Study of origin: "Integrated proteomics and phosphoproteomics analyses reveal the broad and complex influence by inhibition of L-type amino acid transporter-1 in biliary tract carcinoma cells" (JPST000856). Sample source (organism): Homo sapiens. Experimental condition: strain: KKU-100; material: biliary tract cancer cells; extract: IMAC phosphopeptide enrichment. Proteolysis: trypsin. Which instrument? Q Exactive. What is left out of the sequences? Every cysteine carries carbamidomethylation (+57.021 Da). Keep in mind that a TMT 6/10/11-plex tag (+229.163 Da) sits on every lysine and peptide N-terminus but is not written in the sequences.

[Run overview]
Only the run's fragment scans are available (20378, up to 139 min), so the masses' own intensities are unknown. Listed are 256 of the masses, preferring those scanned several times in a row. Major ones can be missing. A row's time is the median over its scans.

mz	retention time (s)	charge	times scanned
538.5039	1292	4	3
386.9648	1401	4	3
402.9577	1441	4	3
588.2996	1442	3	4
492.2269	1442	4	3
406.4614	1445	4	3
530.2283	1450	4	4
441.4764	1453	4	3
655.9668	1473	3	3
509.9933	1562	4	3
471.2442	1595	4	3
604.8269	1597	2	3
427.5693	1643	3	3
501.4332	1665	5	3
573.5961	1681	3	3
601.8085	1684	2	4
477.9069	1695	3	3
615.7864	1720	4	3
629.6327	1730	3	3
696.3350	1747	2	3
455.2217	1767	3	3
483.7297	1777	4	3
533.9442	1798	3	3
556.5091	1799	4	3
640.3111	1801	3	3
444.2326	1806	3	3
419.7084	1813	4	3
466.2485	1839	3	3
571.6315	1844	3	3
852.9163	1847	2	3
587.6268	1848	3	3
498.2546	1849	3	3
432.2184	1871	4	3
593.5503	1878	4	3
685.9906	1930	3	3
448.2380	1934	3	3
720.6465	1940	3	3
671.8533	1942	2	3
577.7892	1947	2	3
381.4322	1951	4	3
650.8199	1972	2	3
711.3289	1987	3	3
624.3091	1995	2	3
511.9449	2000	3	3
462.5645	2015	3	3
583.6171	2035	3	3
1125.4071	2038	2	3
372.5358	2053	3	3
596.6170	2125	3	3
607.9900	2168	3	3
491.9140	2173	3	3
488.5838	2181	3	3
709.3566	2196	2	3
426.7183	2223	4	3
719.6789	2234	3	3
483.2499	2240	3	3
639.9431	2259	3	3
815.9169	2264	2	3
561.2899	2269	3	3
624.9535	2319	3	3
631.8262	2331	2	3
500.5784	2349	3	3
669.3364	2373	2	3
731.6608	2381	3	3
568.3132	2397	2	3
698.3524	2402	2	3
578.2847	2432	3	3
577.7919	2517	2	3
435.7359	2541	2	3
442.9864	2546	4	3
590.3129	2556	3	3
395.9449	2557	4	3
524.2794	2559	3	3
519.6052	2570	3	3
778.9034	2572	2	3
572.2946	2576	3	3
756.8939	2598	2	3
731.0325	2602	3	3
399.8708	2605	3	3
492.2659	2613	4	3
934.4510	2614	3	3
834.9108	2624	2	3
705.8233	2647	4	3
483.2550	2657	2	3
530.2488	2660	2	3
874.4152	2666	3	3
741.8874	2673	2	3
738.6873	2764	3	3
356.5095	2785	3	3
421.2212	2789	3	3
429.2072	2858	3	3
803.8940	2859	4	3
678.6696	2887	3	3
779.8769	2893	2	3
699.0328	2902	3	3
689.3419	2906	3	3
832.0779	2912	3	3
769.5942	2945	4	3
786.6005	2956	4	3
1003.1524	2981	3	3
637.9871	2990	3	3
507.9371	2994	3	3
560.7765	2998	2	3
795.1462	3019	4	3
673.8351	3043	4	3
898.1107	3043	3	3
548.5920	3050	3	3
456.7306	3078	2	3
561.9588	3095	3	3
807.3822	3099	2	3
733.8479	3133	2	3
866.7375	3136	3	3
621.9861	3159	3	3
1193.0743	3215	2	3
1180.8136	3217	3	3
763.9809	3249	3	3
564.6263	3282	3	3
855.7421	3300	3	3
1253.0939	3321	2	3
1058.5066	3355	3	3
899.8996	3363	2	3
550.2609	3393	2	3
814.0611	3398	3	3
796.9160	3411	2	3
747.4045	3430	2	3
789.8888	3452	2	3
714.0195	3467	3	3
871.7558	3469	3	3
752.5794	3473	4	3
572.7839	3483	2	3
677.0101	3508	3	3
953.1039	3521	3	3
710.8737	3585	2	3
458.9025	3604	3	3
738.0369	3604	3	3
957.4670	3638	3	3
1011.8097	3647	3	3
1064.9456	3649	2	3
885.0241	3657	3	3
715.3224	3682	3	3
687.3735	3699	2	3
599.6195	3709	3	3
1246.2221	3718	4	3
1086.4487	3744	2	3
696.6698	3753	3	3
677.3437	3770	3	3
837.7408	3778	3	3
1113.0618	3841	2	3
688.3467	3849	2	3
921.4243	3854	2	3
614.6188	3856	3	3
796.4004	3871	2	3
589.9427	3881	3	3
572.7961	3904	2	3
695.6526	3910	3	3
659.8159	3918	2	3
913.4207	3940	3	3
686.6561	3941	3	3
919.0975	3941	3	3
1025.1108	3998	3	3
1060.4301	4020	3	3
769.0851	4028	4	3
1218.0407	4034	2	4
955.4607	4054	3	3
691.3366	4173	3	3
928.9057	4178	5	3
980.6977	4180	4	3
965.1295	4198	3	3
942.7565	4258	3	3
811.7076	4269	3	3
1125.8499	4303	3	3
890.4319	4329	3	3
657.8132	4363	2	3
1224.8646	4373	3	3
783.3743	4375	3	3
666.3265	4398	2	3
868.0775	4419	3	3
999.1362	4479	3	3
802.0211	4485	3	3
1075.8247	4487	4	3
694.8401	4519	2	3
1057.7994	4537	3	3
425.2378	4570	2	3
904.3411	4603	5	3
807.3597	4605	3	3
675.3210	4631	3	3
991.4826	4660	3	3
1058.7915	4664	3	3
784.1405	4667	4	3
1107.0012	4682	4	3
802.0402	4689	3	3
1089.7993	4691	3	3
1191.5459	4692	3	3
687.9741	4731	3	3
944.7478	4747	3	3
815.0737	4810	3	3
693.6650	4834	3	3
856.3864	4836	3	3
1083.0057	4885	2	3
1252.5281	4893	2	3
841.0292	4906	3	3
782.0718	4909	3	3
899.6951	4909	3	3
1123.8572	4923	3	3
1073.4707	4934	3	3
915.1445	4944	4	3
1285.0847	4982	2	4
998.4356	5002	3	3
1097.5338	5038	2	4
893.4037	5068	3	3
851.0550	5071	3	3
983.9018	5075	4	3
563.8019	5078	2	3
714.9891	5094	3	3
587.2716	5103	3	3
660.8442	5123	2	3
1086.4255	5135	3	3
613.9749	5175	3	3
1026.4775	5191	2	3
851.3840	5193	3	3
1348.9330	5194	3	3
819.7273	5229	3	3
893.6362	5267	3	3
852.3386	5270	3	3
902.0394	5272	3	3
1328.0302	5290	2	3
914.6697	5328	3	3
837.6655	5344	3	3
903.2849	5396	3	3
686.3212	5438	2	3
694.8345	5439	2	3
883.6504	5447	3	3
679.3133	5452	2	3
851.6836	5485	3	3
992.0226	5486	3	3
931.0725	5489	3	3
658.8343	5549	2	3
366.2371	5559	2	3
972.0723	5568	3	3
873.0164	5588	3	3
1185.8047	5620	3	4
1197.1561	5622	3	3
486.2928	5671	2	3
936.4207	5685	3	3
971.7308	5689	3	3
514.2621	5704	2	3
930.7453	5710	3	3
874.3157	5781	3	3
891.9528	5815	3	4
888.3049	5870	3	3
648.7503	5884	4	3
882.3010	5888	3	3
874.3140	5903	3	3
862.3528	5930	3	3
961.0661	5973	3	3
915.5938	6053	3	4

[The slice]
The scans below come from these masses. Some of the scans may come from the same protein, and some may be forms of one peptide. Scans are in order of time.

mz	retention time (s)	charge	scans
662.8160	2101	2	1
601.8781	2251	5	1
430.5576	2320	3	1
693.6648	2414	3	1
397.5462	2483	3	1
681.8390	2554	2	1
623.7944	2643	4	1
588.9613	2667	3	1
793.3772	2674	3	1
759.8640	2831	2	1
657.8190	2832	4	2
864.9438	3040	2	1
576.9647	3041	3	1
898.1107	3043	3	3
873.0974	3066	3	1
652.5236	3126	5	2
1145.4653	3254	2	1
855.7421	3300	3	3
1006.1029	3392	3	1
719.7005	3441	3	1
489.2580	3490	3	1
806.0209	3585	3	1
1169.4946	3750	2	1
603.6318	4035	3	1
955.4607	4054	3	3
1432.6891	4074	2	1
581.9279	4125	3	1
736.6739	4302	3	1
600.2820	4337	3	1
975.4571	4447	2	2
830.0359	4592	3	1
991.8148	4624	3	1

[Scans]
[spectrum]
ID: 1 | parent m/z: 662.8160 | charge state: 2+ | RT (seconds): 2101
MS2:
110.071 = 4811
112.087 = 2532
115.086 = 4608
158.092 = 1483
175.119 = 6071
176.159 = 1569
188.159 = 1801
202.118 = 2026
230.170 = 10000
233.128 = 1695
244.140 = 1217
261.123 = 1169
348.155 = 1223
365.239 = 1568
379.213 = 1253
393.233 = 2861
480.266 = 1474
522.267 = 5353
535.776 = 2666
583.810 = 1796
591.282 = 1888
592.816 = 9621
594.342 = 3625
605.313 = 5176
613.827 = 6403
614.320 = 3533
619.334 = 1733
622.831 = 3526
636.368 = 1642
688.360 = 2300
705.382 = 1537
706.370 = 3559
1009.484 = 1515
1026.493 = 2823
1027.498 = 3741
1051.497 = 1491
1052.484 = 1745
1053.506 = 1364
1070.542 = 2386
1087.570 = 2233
Matches: {"YSRS[Phospho]PYSR": "very likely", "YSRSPYS[Phospho]R": "long shot"}
Same sequence; the site is what is uncertain.
Fragment ions for the first candidate:
m/z 112.087: imm. R-NH3
m/z 158.092: y(1)-NH3
m/z 175.119: y(1)
m/z 230.170: tag ion
m/z 244.140: y(2)-H2O
m/z 348.155: int(PYS)
m/z 365.239: a(1)
m/z 393.233: b(1)
m/z 480.266: b(2)
m/z 522.267: y(4)
m/z 591.282: y(5)-H3PO4
m/z 613.827: precursor-H3PO4(2+)
m/z 619.334: b(3)-NH3
m/z 636.368: b(3)
m/z 705.382: b(4)-H3PO4

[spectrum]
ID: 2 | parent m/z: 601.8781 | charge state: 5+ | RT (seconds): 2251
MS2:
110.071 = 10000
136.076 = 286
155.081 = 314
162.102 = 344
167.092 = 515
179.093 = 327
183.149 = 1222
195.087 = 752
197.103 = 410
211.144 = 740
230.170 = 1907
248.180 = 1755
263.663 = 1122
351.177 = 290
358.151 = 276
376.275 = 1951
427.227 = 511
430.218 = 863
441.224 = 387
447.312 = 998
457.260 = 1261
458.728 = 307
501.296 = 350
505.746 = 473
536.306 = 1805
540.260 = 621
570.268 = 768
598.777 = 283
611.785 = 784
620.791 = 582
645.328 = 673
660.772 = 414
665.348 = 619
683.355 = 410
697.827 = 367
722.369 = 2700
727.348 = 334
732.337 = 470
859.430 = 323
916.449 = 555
Matches: {"RDSSS[Phospho]HEETPGSHPLYGHGECK": "long shot", "RDSS[Phospho]SHEETPGSHPLYGHGECK": "long shot", "RDS[Phospho]SSHEETPGSHPLYGHGECK": "long shot"}
Same sequence; the site is what is uncertain.
Fragment ions for the first candidate:
m/z 110.071: imm. H
m/z 136.076: imm. Y
m/z 155.081: int(PG)
m/z 167.092: int(GH-CO)
m/z 183.149: int(PL-CO)
m/z 195.087: int(GH)
m/z 211.144: int(PL)
m/z 230.170: tag ion
m/z 358.151: int(YGH)
m/z 376.275: y(1)
m/z 430.218: y(5)(2+)
m/z 441.224: b(6)-H3PO4(2+)
m/z 458.728: y(6)(2+)
m/z 501.296: b(2)
m/z 505.746: b(7)-H3PO4(2+)
m/z 536.306: y(2)
m/z 540.260: y(7)(2+)
m/z 570.268: b(8)-H3PO4(2+)
m/z 620.791: b(9)-H3PO4(2+)
m/z 645.328: y(9)(2+)
m/z 660.772: b(9)-H2O(2+)
m/z 665.348: y(3)
m/z 697.827: b(11)-H3PO4(2+)
m/z 722.369: y(4)
m/z 859.430: y(5)
m/z 916.449: y(6)

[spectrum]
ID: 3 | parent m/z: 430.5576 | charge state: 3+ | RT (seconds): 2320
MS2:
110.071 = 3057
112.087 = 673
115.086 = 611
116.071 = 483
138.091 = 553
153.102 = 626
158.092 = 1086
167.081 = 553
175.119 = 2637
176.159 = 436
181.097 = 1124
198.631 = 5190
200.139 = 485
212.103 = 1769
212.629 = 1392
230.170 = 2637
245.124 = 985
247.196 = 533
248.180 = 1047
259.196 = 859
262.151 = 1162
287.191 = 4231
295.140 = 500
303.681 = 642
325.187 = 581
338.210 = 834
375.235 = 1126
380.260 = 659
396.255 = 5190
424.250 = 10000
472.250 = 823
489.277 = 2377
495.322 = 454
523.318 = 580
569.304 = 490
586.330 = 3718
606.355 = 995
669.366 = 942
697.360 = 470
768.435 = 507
Matches: {"GHVT[Phospho]PNLSR": "near certain"}
Fragment ions:
m/z 110.071: imm. H
m/z 112.087: imm. R-NH3
m/z 158.092: y(1)-NH3
m/z 175.119: y(1)
m/z 212.103: int(PN)
m/z 212.629: b(2)(2+)
m/z 230.170: tag ion
m/z 245.124: y(2)-NH3
m/z 259.196: a(1)
m/z 262.151: y(2)
m/z 287.191: b(1)
m/z 303.681: b(4)-H3PO4(2+)
m/z 325.187: int(PNL)
m/z 375.235: y(3)
m/z 396.255: a(2)
m/z 424.250: b(2)
m/z 472.250: y(4)-NH3
m/z 489.277: y(4)
m/z 495.322: a(3)
m/z 523.318: b(3)
m/z 569.304: y(5)-NH3
m/z 586.330: y(5)
m/z 606.355: b(4)-H3PO4
m/z 669.366: y(6)-H3PO4
m/z 768.435: y(7)-H3PO4

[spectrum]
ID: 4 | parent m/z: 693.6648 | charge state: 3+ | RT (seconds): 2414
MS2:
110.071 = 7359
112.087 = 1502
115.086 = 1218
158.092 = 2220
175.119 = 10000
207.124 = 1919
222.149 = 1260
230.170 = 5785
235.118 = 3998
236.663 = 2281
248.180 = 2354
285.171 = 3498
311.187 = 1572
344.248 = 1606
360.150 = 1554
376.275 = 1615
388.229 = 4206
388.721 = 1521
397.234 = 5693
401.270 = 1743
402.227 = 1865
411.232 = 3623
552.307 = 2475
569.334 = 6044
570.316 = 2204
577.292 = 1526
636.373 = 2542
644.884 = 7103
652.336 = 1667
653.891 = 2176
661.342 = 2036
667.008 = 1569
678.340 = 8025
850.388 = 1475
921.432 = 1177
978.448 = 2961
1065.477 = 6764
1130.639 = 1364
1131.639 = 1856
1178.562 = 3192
Matches: {"GRGS[Phospho]PHLSGAGDTSISDR": "near certain"}
Fragment ions:
m/z 110.071: imm. H
m/z 112.087: imm. R-NH3
m/z 158.092: y(1)-NH3
m/z 175.119: y(1)
m/z 207.124: int(PH-CO)
m/z 222.149: b(2)(2+)
m/z 230.170: tag ion
m/z 235.118: int(PH)
m/z 285.171: b(4)-H3PO4(2+)
m/z 360.150: y(3)-NH3
m/z 402.227: b(6)-H3PO4(2+)
m/z 569.334: b(4)-H3PO4
m/z 577.292: y(5)
m/z 652.336: b(12)-H3PO4(2+)
m/z 678.340: y(6)
m/z 850.388: y(8)
m/z 921.432: y(9)
m/z 978.448: y(10)
m/z 1065.477: y(11)
m/z 1178.562: y(12)

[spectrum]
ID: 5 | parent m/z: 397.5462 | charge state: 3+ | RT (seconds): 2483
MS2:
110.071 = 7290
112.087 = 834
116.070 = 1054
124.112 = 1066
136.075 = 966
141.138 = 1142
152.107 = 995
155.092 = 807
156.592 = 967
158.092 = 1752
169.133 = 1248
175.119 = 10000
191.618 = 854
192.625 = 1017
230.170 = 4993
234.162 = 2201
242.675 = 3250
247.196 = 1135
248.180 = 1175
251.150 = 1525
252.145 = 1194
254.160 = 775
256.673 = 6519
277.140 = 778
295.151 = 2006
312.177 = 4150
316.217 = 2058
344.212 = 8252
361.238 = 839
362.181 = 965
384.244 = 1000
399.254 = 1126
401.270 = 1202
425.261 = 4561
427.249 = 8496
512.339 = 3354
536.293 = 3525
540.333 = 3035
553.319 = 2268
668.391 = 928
Matches: {"NT[Phospho]LQLHR": "near certain"}
Fragment ions:
m/z 110.071: imm. H
m/z 112.087: imm. R-NH3
m/z 156.592: y(2)(2+)
m/z 158.092: y(1)-NH3
m/z 175.119: y(1)
m/z 230.170: tag ion
m/z 251.150: int(LH)
m/z 295.151: y(2)-NH3
m/z 312.177: y(2)
m/z 316.217: a(1)
m/z 344.212: b(1)
m/z 425.261: y(3)
m/z 427.249: b(2)-H3PO4
m/z 536.293: y(4)-NH3
m/z 540.333: b(3)-H3PO4
m/z 553.319: y(4)
m/z 668.391: b(4)-H3PO4

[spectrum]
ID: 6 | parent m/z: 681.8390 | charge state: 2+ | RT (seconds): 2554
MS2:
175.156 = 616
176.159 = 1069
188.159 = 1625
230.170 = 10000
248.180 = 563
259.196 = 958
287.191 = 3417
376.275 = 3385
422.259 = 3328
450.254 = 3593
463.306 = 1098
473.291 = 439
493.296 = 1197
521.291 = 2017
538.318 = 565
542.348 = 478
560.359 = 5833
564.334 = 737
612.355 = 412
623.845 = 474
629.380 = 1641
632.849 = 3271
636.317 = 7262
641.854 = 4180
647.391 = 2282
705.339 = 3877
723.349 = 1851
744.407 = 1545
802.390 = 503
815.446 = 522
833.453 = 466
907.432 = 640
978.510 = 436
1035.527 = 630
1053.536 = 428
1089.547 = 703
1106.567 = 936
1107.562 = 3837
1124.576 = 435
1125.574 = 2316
Matches: {"GYADS[Phospho]PSK": "near certain"}
Fragment ions:
m/z 230.170: tag ion
m/z 259.196: a(1)
m/z 287.191: b(1)
m/z 376.275: y(1)
m/z 422.259: a(2)
m/z 450.254: b(2)
m/z 463.306: y(2)
m/z 493.296: a(3)
m/z 521.291: b(3)
m/z 542.348: y(3)-H2O
m/z 560.359: y(3)
m/z 629.380: y(4)-H3PO4
m/z 632.849: precursor-H3PO4(2+)
m/z 636.317: b(4)
m/z 705.339: b(5)-H3PO4
m/z 744.407: y(5)-H3PO4
m/z 802.390: b(6)-H3PO4
m/z 815.446: y(6)-H3PO4
m/z 978.510: y(7)-H3PO4

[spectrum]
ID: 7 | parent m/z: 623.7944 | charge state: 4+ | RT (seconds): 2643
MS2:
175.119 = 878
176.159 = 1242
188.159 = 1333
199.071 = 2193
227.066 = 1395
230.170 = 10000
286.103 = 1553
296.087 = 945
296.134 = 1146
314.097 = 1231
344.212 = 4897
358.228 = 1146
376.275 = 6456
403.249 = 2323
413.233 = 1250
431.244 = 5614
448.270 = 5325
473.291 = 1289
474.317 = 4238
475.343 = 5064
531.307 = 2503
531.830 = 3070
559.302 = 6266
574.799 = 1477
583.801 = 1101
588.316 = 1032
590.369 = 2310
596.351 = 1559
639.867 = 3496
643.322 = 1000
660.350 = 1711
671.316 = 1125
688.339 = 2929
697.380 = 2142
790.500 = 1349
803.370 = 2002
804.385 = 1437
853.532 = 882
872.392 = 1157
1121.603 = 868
Matches: {"NSQEDS[Phospho]EDSEDKDVK": "near certain"}
Fragment ions:
m/z 230.170: tag ion
m/z 344.212: b(1)
m/z 376.275: y(1)
m/z 403.249: a(2)
m/z 413.233: b(2)-H2O
m/z 431.244: b(2)
m/z 473.291: int(DK)
m/z 474.317: y(4)(2+)
m/z 475.343: y(2)
m/z 531.307: a(3)
m/z 531.830: y(5)(2+)
m/z 559.302: b(3)
m/z 588.316: int(DKD)
m/z 590.369: y(3)
m/z 596.351: y(6)(2+)
m/z 639.867: y(7)(2+)
m/z 660.350: a(4)
m/z 671.316: b(4)-NH3
m/z 688.339: b(4)
m/z 697.380: y(8)(2+)
m/z 803.370: b(5)
m/z 872.392: b(6)-H3PO4

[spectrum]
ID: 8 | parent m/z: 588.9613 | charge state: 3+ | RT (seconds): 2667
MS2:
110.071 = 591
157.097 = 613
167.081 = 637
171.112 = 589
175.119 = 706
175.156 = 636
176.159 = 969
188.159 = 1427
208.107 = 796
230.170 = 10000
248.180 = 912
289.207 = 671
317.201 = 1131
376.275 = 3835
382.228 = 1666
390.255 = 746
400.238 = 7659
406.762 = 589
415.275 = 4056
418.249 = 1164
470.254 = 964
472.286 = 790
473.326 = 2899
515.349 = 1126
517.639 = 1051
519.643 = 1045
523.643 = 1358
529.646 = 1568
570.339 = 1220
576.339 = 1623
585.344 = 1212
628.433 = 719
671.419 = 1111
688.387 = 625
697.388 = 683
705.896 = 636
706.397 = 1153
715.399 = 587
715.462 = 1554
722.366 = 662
Matches: {"ST[Phospho]PSSS[Phospho]PSLRK": "toss-up", "ST[Phospho]PSS[Phospho]SPSLRK": "long shot", "ST[Phospho]PS[Phospho]SSPSLRK": "long shot", "STPSS[Phospho]S[Phospho]PSLRK": "long shot"}
Same sequence; the site is what is uncertain.
Fragment ions for the first candidate:
m/z 230.170: tag ion
m/z 289.207: a(1)
m/z 317.201: b(1)
m/z 376.275: y(1)
m/z 400.238: b(2)-H3PO4
m/z 406.762: y(5)-NH3(2+)
m/z 415.275: y(5)(2+)
m/z 515.349: y(2)-NH3
m/z 585.344: y(9)-H3PO4(2+)
m/z 628.433: y(3)-NH3
m/z 715.462: y(4)-NH3

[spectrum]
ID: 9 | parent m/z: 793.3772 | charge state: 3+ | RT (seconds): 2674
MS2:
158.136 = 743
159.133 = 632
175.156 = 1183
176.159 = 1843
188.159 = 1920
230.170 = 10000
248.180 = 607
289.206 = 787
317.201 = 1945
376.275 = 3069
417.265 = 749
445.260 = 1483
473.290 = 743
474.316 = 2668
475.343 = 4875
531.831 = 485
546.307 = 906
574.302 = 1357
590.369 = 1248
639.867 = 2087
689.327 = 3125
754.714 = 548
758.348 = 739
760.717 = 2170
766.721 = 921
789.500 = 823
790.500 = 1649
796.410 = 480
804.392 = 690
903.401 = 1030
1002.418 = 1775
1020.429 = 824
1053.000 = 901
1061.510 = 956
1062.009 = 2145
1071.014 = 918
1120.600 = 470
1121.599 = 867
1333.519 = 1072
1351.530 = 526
Relative to scan 7, this peptide measures about 114.04 Da lighter. The peaks in common include scan 7's y(1), y(2), y(3), y(4)(2+), y(5)(2+) and y(7)(2+). Moved by the same mass: scan 7's b(2) to 317.201 (b(1) here), b(3) to 445.260 (b(2) here), b(4) to 574.302 (b(3) here), b(5) to 689.327 (b(4) here).
Matches: {"SQEDS[Phospho]EDSEDKDVK": "very likely", "SQEDSEDS[Phospho]EDKDVK": "long shot"}
Same sequence; the site is what is uncertain.
Fragment ions for the first candidate:
m/z 230.170: tag ion
m/z 289.206: a(1)
m/z 317.201: b(1)
m/z 376.275: y(1)
m/z 417.265: a(2)
m/z 445.260: b(2)
m/z 473.290: int(DK)
m/z 474.316: y(4)(2+)
m/z 475.343: y(2)
m/z 531.831: y(5)(2+)
m/z 546.307: a(3)
m/z 574.302: b(3)
m/z 590.369: y(3)
m/z 639.867: y(7)(2+)
m/z 689.327: b(4)
m/z 758.348: b(5)-H3PO4
m/z 760.717: precursor-H3PO4(3+)
m/z 796.410: y(10)-H3PO4(2+)
m/z 903.401: b(12)-H3PO4(2+)
m/z 1002.418: b(7)-H3PO4
m/z 1333.519: b(10)-H3PO4

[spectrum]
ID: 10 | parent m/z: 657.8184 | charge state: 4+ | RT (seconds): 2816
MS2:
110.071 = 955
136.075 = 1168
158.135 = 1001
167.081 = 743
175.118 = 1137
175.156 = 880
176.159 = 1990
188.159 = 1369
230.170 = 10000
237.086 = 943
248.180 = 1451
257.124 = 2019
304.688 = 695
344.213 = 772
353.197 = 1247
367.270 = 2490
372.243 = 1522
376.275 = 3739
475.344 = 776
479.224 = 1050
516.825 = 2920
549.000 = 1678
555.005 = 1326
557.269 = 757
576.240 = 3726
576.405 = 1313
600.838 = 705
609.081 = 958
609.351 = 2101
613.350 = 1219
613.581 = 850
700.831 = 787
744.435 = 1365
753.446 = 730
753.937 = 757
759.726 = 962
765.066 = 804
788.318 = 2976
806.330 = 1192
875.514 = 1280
Matches: no confident match

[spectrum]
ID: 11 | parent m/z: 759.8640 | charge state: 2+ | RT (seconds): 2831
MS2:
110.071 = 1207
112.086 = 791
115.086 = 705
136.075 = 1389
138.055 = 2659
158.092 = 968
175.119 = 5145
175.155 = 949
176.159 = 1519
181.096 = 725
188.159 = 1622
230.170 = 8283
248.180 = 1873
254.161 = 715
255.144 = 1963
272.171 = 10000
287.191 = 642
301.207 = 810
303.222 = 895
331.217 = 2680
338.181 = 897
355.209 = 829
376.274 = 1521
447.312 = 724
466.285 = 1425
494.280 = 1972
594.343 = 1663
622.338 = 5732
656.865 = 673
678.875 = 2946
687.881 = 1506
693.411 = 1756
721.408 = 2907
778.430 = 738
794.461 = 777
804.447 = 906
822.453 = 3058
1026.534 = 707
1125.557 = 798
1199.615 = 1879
Matches: {"TYQVTPM[Oxidation]T[Phospho]PR": "near certain"}
Fragment ions:
m/z 112.086: imm. R-NH3
m/z 136.075: imm. Y
m/z 158.092: y(1)-NH3
m/z 175.119: y(1)
m/z 230.170: tag ion
m/z 254.161: y(2)-H2O
m/z 255.144: y(2)-NH3
m/z 272.171: y(2)
m/z 303.222: a(1)
m/z 331.217: b(1)
m/z 355.209: y(3)-H3PO4
m/z 466.285: a(2)
m/z 494.280: b(2)
m/z 594.343: a(3)
m/z 622.338: b(3)
m/z 693.411: a(4)
m/z 721.408: b(4)
m/z 794.461: a(5)
m/z 804.447: b(5)-H2O
m/z 822.453: b(5)

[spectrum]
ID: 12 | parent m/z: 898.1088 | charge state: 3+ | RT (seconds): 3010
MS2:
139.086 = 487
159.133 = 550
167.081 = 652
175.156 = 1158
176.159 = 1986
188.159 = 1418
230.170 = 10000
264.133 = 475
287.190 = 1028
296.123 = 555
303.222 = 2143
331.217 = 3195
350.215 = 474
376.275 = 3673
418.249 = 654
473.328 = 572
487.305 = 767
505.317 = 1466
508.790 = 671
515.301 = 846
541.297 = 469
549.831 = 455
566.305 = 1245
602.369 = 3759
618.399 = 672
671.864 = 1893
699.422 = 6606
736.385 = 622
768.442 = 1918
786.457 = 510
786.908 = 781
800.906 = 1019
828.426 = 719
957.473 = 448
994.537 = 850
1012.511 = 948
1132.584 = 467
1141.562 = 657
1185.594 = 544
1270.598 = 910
Matches: {"TPSPKEEDEEPES[Phospho]PPEK": "near certain"}
Fragment ions:
m/z 230.170: tag ion
m/z 303.222: a(1)
m/z 331.217: b(1)
m/z 350.215: y(4)(2+)
m/z 376.275: y(1)
m/z 487.305: a(3)
m/z 505.317: y(2)
m/z 515.301: b(3)
m/z 549.831: b(6)(2+)
m/z 602.369: y(3)
m/z 671.864: b(8)(2+)
m/z 699.422: y(4)
m/z 736.385: b(9)(2+)
m/z 768.442: y(5)-H3PO4
m/z 800.906: b(10)(2+)
m/z 828.426: int(PKEED)
m/z 957.473: int(PKEEDE)
m/z 994.537: y(7)-H3PO4

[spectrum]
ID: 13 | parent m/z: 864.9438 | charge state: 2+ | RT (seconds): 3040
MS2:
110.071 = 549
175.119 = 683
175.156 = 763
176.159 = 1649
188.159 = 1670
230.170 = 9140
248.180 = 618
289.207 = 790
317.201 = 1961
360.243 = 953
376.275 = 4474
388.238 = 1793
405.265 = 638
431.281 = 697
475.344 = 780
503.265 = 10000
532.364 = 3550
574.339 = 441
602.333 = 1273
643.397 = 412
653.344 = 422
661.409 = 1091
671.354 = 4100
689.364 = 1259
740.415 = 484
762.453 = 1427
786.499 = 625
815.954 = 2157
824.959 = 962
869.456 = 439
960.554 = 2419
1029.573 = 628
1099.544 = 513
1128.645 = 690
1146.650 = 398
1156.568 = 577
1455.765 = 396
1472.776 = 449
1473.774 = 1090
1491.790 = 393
Matches: {"SADVS[Phospho]PTTEGVK": "very likely", "SADVSPT[Phospho]TEGVK": "long shot"}
Same sequence; the site is what is uncertain.
Fragment ions for the first candidate:
m/z 230.170: tag ion
m/z 289.207: a(1)
m/z 317.201: b(1)
m/z 360.243: a(2)
m/z 376.275: y(1)
m/z 388.238: b(2)
m/z 475.344: y(2)
m/z 503.265: b(3)
m/z 532.364: y(3)
m/z 574.339: a(4)
m/z 602.333: b(4)
m/z 643.397: y(4)-H2O
m/z 661.409: y(4)
m/z 671.354: b(5)-H3PO4
m/z 762.453: y(5)
m/z 815.954: precursor-H3PO4(2+)
m/z 869.456: b(7)-H3PO4
m/z 960.554: y(7)
m/z 1029.573: y(8)-H3PO4
m/z 1099.544: b(9)-H3PO4
m/z 1128.645: y(9)-H3PO4
m/z 1156.568: b(10)-H3PO4

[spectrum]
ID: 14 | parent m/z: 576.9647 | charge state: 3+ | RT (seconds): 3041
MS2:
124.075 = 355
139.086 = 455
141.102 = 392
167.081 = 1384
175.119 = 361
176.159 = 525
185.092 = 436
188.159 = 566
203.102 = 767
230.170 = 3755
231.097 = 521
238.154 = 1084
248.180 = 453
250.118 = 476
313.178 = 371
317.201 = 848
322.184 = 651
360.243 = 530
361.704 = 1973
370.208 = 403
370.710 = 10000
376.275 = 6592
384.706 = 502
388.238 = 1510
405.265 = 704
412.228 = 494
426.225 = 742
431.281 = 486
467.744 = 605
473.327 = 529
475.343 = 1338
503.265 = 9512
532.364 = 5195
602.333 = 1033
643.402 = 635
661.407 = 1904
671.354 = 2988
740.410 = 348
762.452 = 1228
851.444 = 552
The same neutral mass as scan 13, at another charge and at about the same time. The peaks in common include that scan's b(2), b(3), b(4), y(1), y(2), y(3), y(4) and y(5).
Matches: {"SADVS[Phospho]PTTEGVK": "near certain"}
Fragment ions:
m/z 185.092: int(TT-H2O)
m/z 203.102: int(TT)
m/z 230.170: tag ion
m/z 231.097: int(TE)
m/z 317.201: b(1)
m/z 360.243: a(2)
m/z 376.275: y(1)
m/z 388.238: b(2)
m/z 475.343: y(2)
m/z 503.265: b(3)
m/z 532.364: y(3)
m/z 602.333: b(4)
m/z 661.407: y(4)
m/z 671.354: b(5)-H3PO4
m/z 762.452: y(5)

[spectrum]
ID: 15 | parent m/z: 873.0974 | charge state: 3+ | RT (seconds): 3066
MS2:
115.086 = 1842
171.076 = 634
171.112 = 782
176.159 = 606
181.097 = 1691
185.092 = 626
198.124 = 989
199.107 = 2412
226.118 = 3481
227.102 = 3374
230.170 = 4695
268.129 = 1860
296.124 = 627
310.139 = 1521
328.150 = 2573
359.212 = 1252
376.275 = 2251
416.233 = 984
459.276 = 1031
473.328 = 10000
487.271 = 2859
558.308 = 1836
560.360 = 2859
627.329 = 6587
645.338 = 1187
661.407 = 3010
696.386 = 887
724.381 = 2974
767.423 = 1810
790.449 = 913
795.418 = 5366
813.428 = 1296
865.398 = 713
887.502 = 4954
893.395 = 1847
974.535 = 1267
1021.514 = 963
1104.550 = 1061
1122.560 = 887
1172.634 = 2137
Matches: {"EGAASPAPET[Phospho]PQPTSPETSPK": "toss-up", "EGAAS[Phospho]PAPETPQPTSPETSPK": "toss-up"}
Same sequence; the site is what is uncertain.
Fragment ions for the first candidate:
m/z 171.112: int(PT-CO)
m/z 181.097: int(PT-H2O)
m/z 185.092: int(SP)
m/z 198.124: int(PQ-CO)
m/z 199.107: int(PT)
m/z 226.118: int(PQ)
m/z 227.102: int(PE)
m/z 230.170: tag ion
m/z 310.139: int(PET-H2O)
m/z 328.150: int(PET)
m/z 359.212: b(1)
m/z 376.275: y(1)
m/z 416.233: b(2)
m/z 459.276: a(3)
m/z 473.328: y(2)
m/z 487.271: b(3)
m/z 558.308: b(4)
m/z 560.360: y(3)
m/z 627.329: b(5)-H2O
m/z 645.338: b(5)
m/z 661.407: y(4)
m/z 724.381: b(6)-H2O
m/z 790.449: y(5)
m/z 795.418: b(7)-H2O
m/z 813.428: b(7)
m/z 887.502: y(6)
m/z 974.535: y(7)
m/z 1021.514: b(9)-H2O
m/z 1122.560: b(10)-H3PO4
m/z 1172.634: y(9)

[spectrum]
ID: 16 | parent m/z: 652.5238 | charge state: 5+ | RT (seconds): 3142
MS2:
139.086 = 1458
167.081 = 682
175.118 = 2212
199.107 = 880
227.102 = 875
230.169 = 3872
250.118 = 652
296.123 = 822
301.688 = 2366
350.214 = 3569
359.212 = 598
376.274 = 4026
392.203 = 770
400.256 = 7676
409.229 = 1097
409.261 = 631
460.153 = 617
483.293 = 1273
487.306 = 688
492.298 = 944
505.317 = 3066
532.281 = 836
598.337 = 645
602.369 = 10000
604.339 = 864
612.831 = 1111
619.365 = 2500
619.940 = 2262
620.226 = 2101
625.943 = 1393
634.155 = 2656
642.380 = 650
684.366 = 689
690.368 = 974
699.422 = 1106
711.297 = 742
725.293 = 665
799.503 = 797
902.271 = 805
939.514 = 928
Matches: {"EKT[Phospho]PS[Phospho]PKEEDEEPESPPEK": "toss-up", "EKT[Phospho]PSPKEEDEEPES[Phospho]PPEK": "long shot", "EKTPS[Phospho]PKEEDEEPES[Phospho]PPEK": "long shot"}
Same sequence; the site is what is uncertain.
Fragment ions for the first candidate:
m/z 199.107: int(EP-CO)
m/z 227.102: int(EP)
m/z 230.169: tag ion
m/z 301.688: y(3)(2+)
m/z 350.214: y(4)(2+)
m/z 359.212: b(1)
m/z 376.274: y(1)
m/z 400.256: b(3)-H3PO4(2+)
m/z 487.306: y(2)-H2O
m/z 505.317: y(2)
m/z 532.281: b(5)-H3PO4(2+)
m/z 602.369: y(3)
m/z 699.422: y(4)
m/z 799.503: b(3)-H3PO4

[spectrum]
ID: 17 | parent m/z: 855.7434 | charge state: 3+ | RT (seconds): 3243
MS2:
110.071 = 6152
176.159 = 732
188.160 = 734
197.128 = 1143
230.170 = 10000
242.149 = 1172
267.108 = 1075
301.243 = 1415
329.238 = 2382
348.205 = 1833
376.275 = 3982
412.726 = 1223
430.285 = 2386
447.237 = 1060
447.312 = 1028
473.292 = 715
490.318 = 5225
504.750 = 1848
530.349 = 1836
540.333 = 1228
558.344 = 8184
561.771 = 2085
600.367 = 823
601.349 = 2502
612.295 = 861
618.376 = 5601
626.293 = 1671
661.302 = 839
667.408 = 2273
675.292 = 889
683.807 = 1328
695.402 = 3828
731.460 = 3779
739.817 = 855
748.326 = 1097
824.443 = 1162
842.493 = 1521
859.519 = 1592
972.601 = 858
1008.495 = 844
Matches: unidentified

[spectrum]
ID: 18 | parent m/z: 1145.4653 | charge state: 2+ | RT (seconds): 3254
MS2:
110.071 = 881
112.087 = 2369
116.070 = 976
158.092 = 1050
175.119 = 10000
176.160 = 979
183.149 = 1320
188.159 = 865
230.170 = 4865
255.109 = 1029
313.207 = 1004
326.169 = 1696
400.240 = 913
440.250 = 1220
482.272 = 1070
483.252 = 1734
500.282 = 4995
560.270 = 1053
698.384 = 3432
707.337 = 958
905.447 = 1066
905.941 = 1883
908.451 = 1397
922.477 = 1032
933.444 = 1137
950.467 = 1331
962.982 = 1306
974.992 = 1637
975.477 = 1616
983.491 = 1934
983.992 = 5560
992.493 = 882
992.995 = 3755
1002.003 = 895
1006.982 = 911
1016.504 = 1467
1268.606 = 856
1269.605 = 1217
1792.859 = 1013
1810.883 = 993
Matches: no reliable match

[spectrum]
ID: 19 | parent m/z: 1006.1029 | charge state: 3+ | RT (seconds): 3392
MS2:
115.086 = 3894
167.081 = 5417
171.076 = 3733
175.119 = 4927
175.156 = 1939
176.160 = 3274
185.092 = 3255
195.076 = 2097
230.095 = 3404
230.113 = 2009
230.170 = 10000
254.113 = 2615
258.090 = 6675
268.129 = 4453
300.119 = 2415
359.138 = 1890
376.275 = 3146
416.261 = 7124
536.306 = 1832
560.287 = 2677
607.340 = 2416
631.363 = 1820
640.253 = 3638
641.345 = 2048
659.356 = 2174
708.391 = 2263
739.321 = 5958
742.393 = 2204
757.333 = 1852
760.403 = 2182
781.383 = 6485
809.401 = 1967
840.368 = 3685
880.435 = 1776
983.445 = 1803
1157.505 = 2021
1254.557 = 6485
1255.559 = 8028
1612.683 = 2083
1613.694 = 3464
Matches: {"SS[Phospho]SSVTTSETQPCTPSSSDYSDLQR": "toss-up", "SSS[Phospho]SVTTSETQPCTPSSSDYSDLQR": "long shot", "S[Phospho]SSSVTTSETQPCTPSSSDYSDLQR": "long shot"}
Same sequence; the site is what is uncertain.
Fragment ions for the first candidate:
m/z 175.119: y(1)
m/z 230.170: tag ion
m/z 359.138: int(PCT)
m/z 416.261: y(3)
m/z 560.287: b(4)-H3PO4
m/z 640.253: b(4)-H2O
m/z 659.356: b(5)-H3PO4
m/z 739.321: b(5)-H2O
m/z 757.333: b(5)
m/z 760.403: b(6)-H3PO4
m/z 781.383: y(6)
m/z 840.368: b(6)-H2O
m/z 983.445: y(8)
m/z 1157.505: y(10)
m/z 1254.557: y(11)
m/z 1255.559: y(11) M+1
m/z 1612.683: y(14)
m/z 1613.694: y(14) M+1

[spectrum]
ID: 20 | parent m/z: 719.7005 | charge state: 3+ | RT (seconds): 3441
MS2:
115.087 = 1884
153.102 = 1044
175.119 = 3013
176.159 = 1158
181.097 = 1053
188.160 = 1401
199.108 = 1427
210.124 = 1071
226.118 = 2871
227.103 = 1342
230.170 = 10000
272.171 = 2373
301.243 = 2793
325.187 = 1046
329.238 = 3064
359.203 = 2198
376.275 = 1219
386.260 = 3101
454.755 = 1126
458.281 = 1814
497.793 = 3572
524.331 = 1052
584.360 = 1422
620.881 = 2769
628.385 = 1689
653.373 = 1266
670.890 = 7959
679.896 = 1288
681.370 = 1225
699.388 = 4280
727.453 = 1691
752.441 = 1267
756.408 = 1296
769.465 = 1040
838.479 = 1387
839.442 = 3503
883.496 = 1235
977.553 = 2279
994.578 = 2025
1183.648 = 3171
Matches: {"VGPTDGT[Phospho]PEPQVELRPR": "near certain"}
Fragment ions:
m/z 175.119: y(1)
m/z 181.097: int(PT-H2O)
m/z 199.108: int(PT)
m/z 226.118: int(PQ)
m/z 227.103: int(PE)
m/z 230.170: tag ion
m/z 272.171: y(2)
m/z 301.243: a(1)
m/z 325.187: int(PQV)
m/z 329.238: b(1)
m/z 386.260: b(2)
m/z 497.793: y(8)(2+)
m/z 524.331: y(4)-NH3
m/z 584.360: b(4)
m/z 653.373: y(5)-NH3
m/z 681.370: b(5)-H2O
m/z 699.388: b(5)
m/z 752.441: y(6)-NH3
m/z 756.408: b(6)
m/z 769.465: y(6)
m/z 839.442: b(7)-H3PO4
m/z 977.553: y(8)-NH3
m/z 994.578: y(8)

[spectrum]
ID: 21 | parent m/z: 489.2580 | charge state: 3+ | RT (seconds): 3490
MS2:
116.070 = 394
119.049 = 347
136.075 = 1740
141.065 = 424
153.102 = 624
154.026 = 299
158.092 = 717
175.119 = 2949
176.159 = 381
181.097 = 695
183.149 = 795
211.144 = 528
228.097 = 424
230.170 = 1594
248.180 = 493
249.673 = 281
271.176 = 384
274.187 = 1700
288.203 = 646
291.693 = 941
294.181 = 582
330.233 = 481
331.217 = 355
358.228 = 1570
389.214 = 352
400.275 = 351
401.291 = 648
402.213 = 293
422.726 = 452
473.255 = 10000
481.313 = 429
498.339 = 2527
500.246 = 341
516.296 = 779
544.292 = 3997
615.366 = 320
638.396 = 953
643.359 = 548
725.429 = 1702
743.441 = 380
Matches: {"QDAVSGT[Phospho]PLLR": "very likely", "QDAVS[Phospho]GTPLLR": "long shot"}
Same sequence; the site is what is uncertain.
Fragment ions for the first candidate:
m/z 158.092: y(1)-NH3
m/z 175.119: y(1)
m/z 183.149: int(PL-CO)
m/z 211.144: int(PL)
m/z 230.170: tag ion
m/z 249.673: y(4)(2+)
m/z 271.176: y(2)-NH3
m/z 288.203: y(2)
m/z 330.233: a(1)
m/z 358.228: b(1)
m/z 401.291: y(3)
m/z 473.255: b(2)
m/z 481.313: y(4)-NH3
m/z 498.339: y(4)
m/z 516.296: a(3)
m/z 544.292: b(3)
m/z 615.366: a(4)
m/z 638.396: y(6)-H3PO4
m/z 643.359: b(4)
m/z 725.429: y(7)-H3PO4

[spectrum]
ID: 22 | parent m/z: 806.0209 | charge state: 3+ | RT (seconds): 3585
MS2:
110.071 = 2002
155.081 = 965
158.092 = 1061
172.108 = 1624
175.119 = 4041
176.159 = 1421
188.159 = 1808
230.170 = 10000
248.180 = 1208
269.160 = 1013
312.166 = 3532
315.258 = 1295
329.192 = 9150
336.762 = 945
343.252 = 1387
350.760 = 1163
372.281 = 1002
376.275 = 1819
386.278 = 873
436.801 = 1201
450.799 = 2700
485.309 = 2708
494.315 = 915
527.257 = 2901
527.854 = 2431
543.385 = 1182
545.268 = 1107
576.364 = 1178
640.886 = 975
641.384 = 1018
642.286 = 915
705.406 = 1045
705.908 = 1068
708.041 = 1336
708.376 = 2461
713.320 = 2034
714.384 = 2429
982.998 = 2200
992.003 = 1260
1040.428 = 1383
Matches: {"LKAES[Phospho]IS[Phospho]EEADS[Phospho]EPGR": "very likely"}
Fragment ions:
m/z 155.081: int(PG)
m/z 158.092: y(1)-NH3
m/z 175.119: y(1)
m/z 230.170: tag ion
m/z 312.166: y(3)-NH3
m/z 315.258: a(1)
m/z 329.192: y(3)
m/z 343.252: b(1)
m/z 350.760: b(2)(2+)
m/z 386.278: b(3)(2+)
m/z 450.799: b(4)(2+)
m/z 485.309: b(5)-H3PO4(2+)
m/z 527.257: y(5)-H3PO4
m/z 642.286: y(6)-H3PO4
m/z 713.320: y(7)-H3PO4

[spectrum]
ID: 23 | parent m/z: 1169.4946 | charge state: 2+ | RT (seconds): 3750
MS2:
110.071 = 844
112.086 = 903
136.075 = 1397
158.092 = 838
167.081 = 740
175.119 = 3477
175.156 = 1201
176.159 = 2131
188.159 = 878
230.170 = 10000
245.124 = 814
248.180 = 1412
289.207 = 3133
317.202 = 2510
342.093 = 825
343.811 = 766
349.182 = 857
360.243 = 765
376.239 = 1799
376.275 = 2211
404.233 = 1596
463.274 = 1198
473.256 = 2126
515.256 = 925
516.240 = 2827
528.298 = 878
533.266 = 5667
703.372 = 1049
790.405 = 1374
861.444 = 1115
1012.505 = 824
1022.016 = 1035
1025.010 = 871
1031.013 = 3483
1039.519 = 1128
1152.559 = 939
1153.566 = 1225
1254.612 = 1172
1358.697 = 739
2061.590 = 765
Matches: {"SSS[Phospho]M[Oxidation]S[Phospho]SLTGAYASGIPSSSR": "long shot", "SSS[Phospho]M[Oxidation]SS[Phospho]LTGAYASGIPSSSR": "long shot", "SSS[Phospho]M[Oxidation]SSLT[Phospho]GAYASGIPSSSR": "long shot", "SSSM[Oxidation]S[Phospho]SLT[Phospho]GAYASGIPSSSR": "long shot"}
Same sequence; the site is what is uncertain.
Fragment ions for the first candidate:
m/z 112.086: imm. R-NH3
m/z 136.075: imm. Y
m/z 158.092: y(1)-NH3
m/z 175.119: y(1)
m/z 230.170: tag ion
m/z 245.124: y(2)-NH3
m/z 289.207: a(1)
m/z 317.202: b(1)
m/z 349.182: y(3)
m/z 376.239: a(2)
m/z 404.233: b(2)
m/z 473.256: b(3)-H3PO4
m/z 515.256: y(5)-H2O
m/z 516.240: y(5)-NH3
m/z 533.266: y(5)
m/z 703.372: y(7)
m/z 790.405: y(8)
m/z 861.444: y(9)
m/z 1152.559: y(12)
m/z 1153.566: y(12) M+1

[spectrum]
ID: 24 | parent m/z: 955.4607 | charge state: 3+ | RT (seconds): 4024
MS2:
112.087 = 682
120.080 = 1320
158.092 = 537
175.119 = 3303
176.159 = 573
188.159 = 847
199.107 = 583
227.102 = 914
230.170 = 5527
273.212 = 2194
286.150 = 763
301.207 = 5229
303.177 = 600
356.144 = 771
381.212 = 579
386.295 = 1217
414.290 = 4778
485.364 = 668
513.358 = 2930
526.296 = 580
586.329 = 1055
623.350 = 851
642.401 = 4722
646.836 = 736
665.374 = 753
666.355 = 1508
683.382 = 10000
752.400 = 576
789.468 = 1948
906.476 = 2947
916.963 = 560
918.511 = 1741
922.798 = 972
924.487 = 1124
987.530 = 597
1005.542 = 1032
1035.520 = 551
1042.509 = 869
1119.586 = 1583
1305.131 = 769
Matches: {"ALVEFESNPEETREPGS[Phospho]PPSVQR": "near certain"}
Fragment ions:
m/z 112.087: imm. R-NH3
m/z 120.080: imm. F
m/z 158.092: y(1)-NH3
m/z 175.119: y(1)
m/z 199.107: int(PE-CO)
m/z 227.102: int(PE)
m/z 230.170: tag ion
m/z 273.212: a(1)
m/z 286.150: y(2)-NH3
m/z 301.207: b(1)
m/z 303.177: y(2)
m/z 356.144: int(PEE)
m/z 381.212: int(PPSV)
m/z 386.295: a(2)
m/z 414.290: b(2)
m/z 485.364: a(3)
m/z 513.358: b(3)
m/z 586.329: y(5)
m/z 642.401: b(4)
m/z 646.836: y(12)-H3PO4(2+)
m/z 665.374: y(6)-H2O
m/z 666.355: y(6)-NH3
m/z 683.382: y(6)
m/z 752.400: y(7)-H3PO4
m/z 789.468: b(5)
m/z 906.476: y(9)-H3PO4
m/z 918.511: b(6)
m/z 922.798: precursor-H3PO4(3+)
m/z 987.530: b(7)-H2O
m/z 1005.542: b(7)
m/z 1035.520: y(10)-H3PO4
m/z 1042.509: b(17)-H3PO4(2+)
m/z 1119.586: b(8)

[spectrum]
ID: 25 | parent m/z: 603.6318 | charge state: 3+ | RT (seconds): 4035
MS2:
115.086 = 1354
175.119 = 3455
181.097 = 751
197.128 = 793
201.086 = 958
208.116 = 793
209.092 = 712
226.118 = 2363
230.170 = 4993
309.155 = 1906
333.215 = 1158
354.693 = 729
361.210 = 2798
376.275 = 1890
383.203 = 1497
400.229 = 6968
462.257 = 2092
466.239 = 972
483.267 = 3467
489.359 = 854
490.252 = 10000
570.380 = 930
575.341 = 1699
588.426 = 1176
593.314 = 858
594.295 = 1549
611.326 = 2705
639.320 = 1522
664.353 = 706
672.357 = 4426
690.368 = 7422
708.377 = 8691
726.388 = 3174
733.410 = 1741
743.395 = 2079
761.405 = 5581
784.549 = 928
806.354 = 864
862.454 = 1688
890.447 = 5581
Matches: {"MEISAELPQT[Phospho]PQR": "near certain"}
Fragment ions:
m/z 175.119: y(1)
m/z 201.086: int(AE)
m/z 226.118: int(PQ)
m/z 230.170: tag ion
m/z 333.215: a(1)
m/z 354.693: y(6)-H3PO4(2+)
m/z 361.210: b(1)
m/z 383.203: y(3)-NH3
m/z 400.229: y(3)
m/z 462.257: a(2)
m/z 483.267: y(4)-H3PO4
m/z 490.252: b(2)
m/z 575.341: a(3)
m/z 611.326: y(5)-H3PO4
m/z 672.357: b(4)-H2O
m/z 690.368: b(4)
m/z 708.377: y(6)-H3PO4
m/z 733.410: a(5)
m/z 743.395: b(5)-H2O
m/z 761.405: b(5)
m/z 806.354: y(6)
m/z 862.454: a(6)
m/z 890.447: b(6)

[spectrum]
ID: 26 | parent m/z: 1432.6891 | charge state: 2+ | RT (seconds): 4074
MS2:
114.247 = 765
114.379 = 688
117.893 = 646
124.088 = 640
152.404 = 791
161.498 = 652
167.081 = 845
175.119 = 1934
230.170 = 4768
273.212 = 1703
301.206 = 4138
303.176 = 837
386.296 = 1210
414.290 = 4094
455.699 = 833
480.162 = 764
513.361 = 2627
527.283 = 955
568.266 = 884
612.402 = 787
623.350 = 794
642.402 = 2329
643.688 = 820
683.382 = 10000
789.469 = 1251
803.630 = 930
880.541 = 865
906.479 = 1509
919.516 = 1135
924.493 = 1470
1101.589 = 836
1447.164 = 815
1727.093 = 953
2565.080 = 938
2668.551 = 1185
The same neutral mass as scan 24, in a different charge state. Recurring here: scan 24's b(1), b(2), b(3), b(4), b(5), y(1), y(2) and y(6).
Matches: {"ALVEFESNPEETREPGS[Phospho]PPSVQR": "toss-up", "ALVEFES[Phospho]NPEETREPGSPPSVQR": "long shot", "ALVEFESNPEET[Phospho]REPGSPPSVQR": "long shot"}
Same sequence; the site is what is uncertain.
Fragment ions for the first candidate:
m/z 175.119: y(1)
m/z 230.170: tag ion
m/z 273.212: a(1)
m/z 301.206: b(1)
m/z 303.176: y(2)
m/z 386.296: a(2)
m/z 414.290: b(2)
m/z 513.361: b(3)
m/z 642.402: b(4)
m/z 683.382: y(6)
m/z 789.469: b(5)
m/z 906.479: y(9)-H3PO4

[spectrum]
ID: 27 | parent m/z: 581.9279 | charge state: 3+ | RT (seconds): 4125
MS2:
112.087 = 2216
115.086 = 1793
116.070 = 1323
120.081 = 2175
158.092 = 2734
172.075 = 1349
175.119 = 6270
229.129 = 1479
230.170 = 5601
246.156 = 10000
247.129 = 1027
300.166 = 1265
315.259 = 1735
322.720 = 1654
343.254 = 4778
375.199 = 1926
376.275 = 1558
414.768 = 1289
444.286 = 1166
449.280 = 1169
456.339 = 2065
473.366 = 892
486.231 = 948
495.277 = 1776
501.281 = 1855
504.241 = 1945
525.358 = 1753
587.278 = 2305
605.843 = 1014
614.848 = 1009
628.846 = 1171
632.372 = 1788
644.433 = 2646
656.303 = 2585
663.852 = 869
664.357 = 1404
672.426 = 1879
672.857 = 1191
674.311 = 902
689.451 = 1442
Matches: {"LLS[Phospho]FRS[Phospho]M[Oxidation]EEAR": "near certain"}
Fragment ions:
m/z 112.087: imm. R-NH3
m/z 120.081: imm. F
m/z 158.092: y(1)-NH3
m/z 175.119: y(1)
m/z 229.129: y(2)-NH3
m/z 230.170: tag ion
m/z 246.156: y(2)
m/z 315.259: a(1)
m/z 343.254: b(1)
m/z 375.199: y(3)
m/z 414.768: b(5)-H3PO4(2+)
m/z 456.339: b(2)
m/z 486.231: y(4)-H2O
m/z 504.241: y(4)
m/z 525.358: b(3)-H3PO4
m/z 587.278: y(5)-CH4SO
m/z 672.426: b(4)-H3PO4

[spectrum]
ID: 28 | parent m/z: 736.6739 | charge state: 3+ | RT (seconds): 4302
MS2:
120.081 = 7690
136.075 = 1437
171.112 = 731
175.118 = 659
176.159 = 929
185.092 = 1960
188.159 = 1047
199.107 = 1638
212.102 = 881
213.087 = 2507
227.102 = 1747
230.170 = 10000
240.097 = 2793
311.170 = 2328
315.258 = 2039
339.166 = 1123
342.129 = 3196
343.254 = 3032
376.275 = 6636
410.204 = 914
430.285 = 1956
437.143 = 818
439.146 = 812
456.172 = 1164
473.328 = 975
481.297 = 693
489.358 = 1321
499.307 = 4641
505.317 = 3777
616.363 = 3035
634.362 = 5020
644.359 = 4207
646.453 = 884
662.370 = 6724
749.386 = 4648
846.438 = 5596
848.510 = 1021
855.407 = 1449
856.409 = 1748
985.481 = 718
Matches: {"ISS[Phospho]YPEDNFPDEEK": "near certain"}
Fragment ions:
m/z 120.081: imm. F
m/z 136.075: imm. Y
m/z 185.092: int(PD-CO)
m/z 199.107: int(PE-CO)
m/z 213.087: int(PD)
m/z 227.102: int(PE)
m/z 230.170: tag ion
m/z 315.258: a(1)
m/z 342.129: int(PED)
m/z 343.254: b(1)
m/z 376.275: y(1)
m/z 430.285: b(2)
m/z 456.172: int(PEDN)
m/z 499.307: b(3)-H3PO4
m/z 505.317: y(2)
m/z 634.362: y(3)
m/z 662.370: b(4)-H3PO4
m/z 749.386: y(4)
m/z 846.438: y(5)

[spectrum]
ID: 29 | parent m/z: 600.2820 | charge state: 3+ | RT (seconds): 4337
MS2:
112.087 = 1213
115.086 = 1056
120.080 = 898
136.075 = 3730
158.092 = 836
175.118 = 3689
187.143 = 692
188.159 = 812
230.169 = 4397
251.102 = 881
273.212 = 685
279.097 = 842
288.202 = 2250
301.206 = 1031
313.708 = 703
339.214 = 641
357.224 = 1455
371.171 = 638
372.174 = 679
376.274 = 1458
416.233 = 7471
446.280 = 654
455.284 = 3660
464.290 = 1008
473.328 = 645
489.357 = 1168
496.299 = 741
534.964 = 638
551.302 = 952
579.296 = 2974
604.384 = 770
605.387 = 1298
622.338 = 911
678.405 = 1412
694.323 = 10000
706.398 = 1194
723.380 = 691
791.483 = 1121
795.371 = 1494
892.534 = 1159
Matches: {"ADYDTLS[Phospho]LRS[Phospho]LR": "near certain"}
Fragment ions:
m/z 112.087: imm. R-NH3
m/z 136.075: imm. Y
m/z 158.092: y(1)-NH3
m/z 175.118: y(1)
m/z 230.169: tag ion
m/z 251.102: int(DY-CO)
m/z 273.212: a(1)
m/z 279.097: int(DY)
m/z 288.202: y(2)
m/z 301.206: b(1)
m/z 313.708: y(5)-H3PO4(2+)
m/z 357.224: y(3)-H3PO4
m/z 416.233: b(2)
m/z 551.302: a(3)
m/z 579.296: b(3)
m/z 694.323: b(4)
m/z 795.371: b(5)

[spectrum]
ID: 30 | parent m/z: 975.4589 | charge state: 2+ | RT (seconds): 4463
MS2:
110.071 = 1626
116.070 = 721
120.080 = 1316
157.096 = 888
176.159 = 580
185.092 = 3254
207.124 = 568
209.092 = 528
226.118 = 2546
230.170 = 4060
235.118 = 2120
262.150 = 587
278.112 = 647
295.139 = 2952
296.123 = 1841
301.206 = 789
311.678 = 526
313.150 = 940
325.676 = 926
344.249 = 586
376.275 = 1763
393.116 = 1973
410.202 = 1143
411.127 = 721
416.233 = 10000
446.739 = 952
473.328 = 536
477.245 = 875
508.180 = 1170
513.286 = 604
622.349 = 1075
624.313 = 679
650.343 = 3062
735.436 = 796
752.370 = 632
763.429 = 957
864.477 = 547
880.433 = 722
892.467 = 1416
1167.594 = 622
Matches: {"ADPHLEFQQFPQS[Phospho]P": "very likely"}
Fragment ions:
m/z 110.071: imm. H
m/z 116.070: y(1)
m/z 120.080: imm. F
m/z 185.092: y(2)-H3PO4
m/z 207.124: int(PH-CO)
m/z 226.118: int(PQ)
m/z 230.170: tag ion
m/z 235.118: int(PH)
m/z 301.206: b(1)
m/z 313.150: y(3)-H3PO4
m/z 393.116: y(3)-H2O
m/z 410.202: y(4)-H3PO4
m/z 411.127: y(3)
m/z 416.233: b(2)
m/z 477.245: int(PHLE)
m/z 508.180: y(4)
m/z 513.286: b(3)
m/z 622.349: a(4)
m/z 624.313: int(PHLEF)
m/z 650.343: b(4)
m/z 735.436: a(5)
m/z 752.370: int(PHLEFQ)
m/z 763.429: b(5)
m/z 864.477: a(6)
m/z 892.467: b(6)
m/z 1167.594: b(8)

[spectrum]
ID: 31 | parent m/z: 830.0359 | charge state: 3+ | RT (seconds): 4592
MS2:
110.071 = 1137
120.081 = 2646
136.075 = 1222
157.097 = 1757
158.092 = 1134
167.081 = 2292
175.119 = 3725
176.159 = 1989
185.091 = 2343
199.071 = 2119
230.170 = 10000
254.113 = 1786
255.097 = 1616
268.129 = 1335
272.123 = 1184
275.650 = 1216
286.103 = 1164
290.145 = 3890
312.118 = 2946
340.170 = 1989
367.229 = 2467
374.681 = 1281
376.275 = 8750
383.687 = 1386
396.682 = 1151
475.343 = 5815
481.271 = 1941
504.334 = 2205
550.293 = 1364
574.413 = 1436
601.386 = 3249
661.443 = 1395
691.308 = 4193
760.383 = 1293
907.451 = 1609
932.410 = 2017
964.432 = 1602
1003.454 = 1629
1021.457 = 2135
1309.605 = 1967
Matches: {"HNS[Phospho]ESESVPSSMFILEDDR": "near certain"}
Fragment ions:
m/z 110.071: imm. H
m/z 120.081: imm. F
m/z 158.092: y(1)-NH3
m/z 175.119: y(1)
m/z 230.170: tag ion
m/z 254.113: int(PSS-H2O)
m/z 272.123: int(PSS)
m/z 275.650: b(3)-H3PO4(2+)
m/z 290.145: y(2)
m/z 340.170: b(4)-H3PO4(2+)
m/z 367.229: b(1)
m/z 383.687: b(5)-H3PO4(2+)
m/z 481.271: b(2)
m/z 550.293: b(3)-H3PO4
m/z 760.383: y(6)
m/z 907.451: y(7)
m/z 1021.457: y(8)-NH3
m/z 1309.605: y(11)

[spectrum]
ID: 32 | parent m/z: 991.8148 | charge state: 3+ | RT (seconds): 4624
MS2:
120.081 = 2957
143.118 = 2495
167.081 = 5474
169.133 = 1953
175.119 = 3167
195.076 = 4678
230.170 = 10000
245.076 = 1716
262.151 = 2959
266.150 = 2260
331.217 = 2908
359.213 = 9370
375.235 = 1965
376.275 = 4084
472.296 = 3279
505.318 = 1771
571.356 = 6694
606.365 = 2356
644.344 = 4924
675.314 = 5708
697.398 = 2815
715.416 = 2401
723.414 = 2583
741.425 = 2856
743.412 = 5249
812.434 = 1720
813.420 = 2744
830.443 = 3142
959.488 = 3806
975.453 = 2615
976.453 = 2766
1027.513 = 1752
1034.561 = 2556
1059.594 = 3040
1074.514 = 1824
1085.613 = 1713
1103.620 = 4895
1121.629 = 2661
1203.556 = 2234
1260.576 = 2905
Matches: {"EPTSVSEN[Deamidated]EGISTIPSPVT[Phospho]S[Phospho]PVLSR": "long shot", "EPTSVSENEGIS[Phospho]TIPSPVTS[Phospho]PVLSR as its M+1 isotope": "long shot", "EPTSVSENEGIST[Phospho]IPSPVTS[Phospho]PVLSR as its M+1 isotope": "long shot", "EPTSVSENEGISTIPS[Phospho]PVTS[Phospho]PVLSR as its M+1 isotope": "long shot"}
Fragment ions for the first candidate:
m/z 175.119: y(1)
m/z 230.170: tag ion
m/z 262.151: y(2)
m/z 331.217: a(1)
m/z 359.213: b(1)
m/z 375.235: y(3)
m/z 571.356: y(5)
m/z 644.344: b(4)
m/z 715.416: a(5)
m/z 743.412: b(5)
m/z 812.434: b(6)-H2O
m/z 830.443: b(6)
m/z 959.488: b(7)
m/z 1074.514: b(8)
m/z 1203.556: b(9)
m/z 1260.576: b(10)

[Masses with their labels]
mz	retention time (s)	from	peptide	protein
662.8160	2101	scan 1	YSRS[Phospho]PYSR (site uncertain)	SRSF8
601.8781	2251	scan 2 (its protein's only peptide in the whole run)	RDSSS[Phospho]HEETPGSHPLYGHGECK (site uncertain)	FOXP4 (rests on one peptide)
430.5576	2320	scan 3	GHVT[Phospho]PNLSR	GRAMD1A
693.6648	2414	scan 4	GRGS[Phospho]PHLSGAGDTSISDR	CCDC9
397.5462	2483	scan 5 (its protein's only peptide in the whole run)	NT[Phospho]LQLHR	RPL15 (rests on one peptide)
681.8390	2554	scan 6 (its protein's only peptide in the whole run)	GYADS[Phospho]PSK	CAP1 (rests on one peptide)
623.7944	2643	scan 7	NSQEDS[Phospho]EDSEDKDVK	NUCKS1
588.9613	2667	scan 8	ST[Phospho]PSSS[Phospho]PSLRK (only a guess)	GRAMD1A, if the peptide is right
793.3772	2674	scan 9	SQEDS[Phospho]EDSEDKDVK (site uncertain)	NUCKS1
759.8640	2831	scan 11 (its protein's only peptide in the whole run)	TYQVTPM[Oxidation]T[Phospho]PR	DLGAP5 (rests on one peptide)
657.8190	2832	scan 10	not assigned	-
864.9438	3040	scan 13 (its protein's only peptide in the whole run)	SADVS[Phospho]PTTEGVK (site uncertain)	TRIM2 (rests on one peptide)
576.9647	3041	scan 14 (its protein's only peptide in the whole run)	SADVS[Phospho]PTTEGVK	TRIM2 (rests on one peptide)
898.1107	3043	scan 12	TPSPKEEDEEPES[Phospho]PPEK	NUCKS1
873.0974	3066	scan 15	EGAASPAPET[Phospho]PQPTSPETSPK (site uncertain)	CCDC9
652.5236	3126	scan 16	EKT[Phospho]PS[Phospho]PKEEDEEPESPPEK (site uncertain)	NUCKS1
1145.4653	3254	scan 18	not assigned	-
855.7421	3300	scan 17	not assigned	-
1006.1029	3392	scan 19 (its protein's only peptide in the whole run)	SS[Phospho]SSVTTSETQPCTPSSSDYSDLQR (site uncertain)	VASP (rests on one peptide)
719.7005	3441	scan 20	VGPTDGT[Phospho]PEPQVELRPR	PIEZO1
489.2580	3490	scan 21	QDAVSGT[Phospho]PLLR (site uncertain)	PIEZO1
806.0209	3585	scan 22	LKAES[Phospho]IS[Phospho]EEADS[Phospho]EPGR	BRWD1
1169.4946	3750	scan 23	SSS[Phospho]M[Oxidation]S[Phospho]SLTGAYASGIPSSSR (site uncertain)	POM121
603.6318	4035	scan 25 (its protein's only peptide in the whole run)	MEISAELPQT[Phospho]PQR	UBR1 (rests on one peptide)
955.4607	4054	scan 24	ALVEFESNPEETREPGS[Phospho]PPSVQR	CCDC86
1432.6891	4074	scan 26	ALVEFESNPEETREPGS[Phospho]PPSVQR (site uncertain)	CCDC86
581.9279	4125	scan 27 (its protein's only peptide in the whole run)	LLS[Phospho]FRS[Phospho]M[Oxidation]EEAR	ZZEF1 (rests on one peptide)
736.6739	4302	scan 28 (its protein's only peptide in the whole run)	ISS[Phospho]YPEDNFPDEEK	MAP4K5 (rests on one peptide)
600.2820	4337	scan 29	ADYDTLS[Phospho]LRS[Phospho]LR	PKP3
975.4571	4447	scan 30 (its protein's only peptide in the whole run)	ADPHLEFQQFPQS[Phospho]P	SLC46A1 (rests on one peptide)
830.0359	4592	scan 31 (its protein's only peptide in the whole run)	HNS[Phospho]ESESVPSSMFILEDDR	RICTOR (rests on one peptide)
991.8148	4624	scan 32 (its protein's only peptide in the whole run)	EPTSVSEN[Deamidated]EGISTIPSPVT[Phospho]S[Phospho]PVLSR (only a guess)	DDHD1, if the peptide is right (rests on one peptide)

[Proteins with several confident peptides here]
- Scans 4 and 15: 2 peptides of Coiled-coil domain-containing protein 9 (CCDC9, Q9Y3X0). These scans cover residues 134-151 and 372-392 of its 531 residues.
- Scans 7, 9, 12 and 16: 4 peptides of Nuclear ubiquitous casein and cyclin-dependent kinase substrate 1 (NUCKS1, Q9H1E3). These scans cover residues 53-67 and 200-218 of its 243 residues.
- Scans 20 and 21: 2 peptides of Piezo-type mechanosensitive ion channel component 1 (PIEZO1, Q92508). These scans cover residues 728-738 and 1848-1864 of its 2521 residues.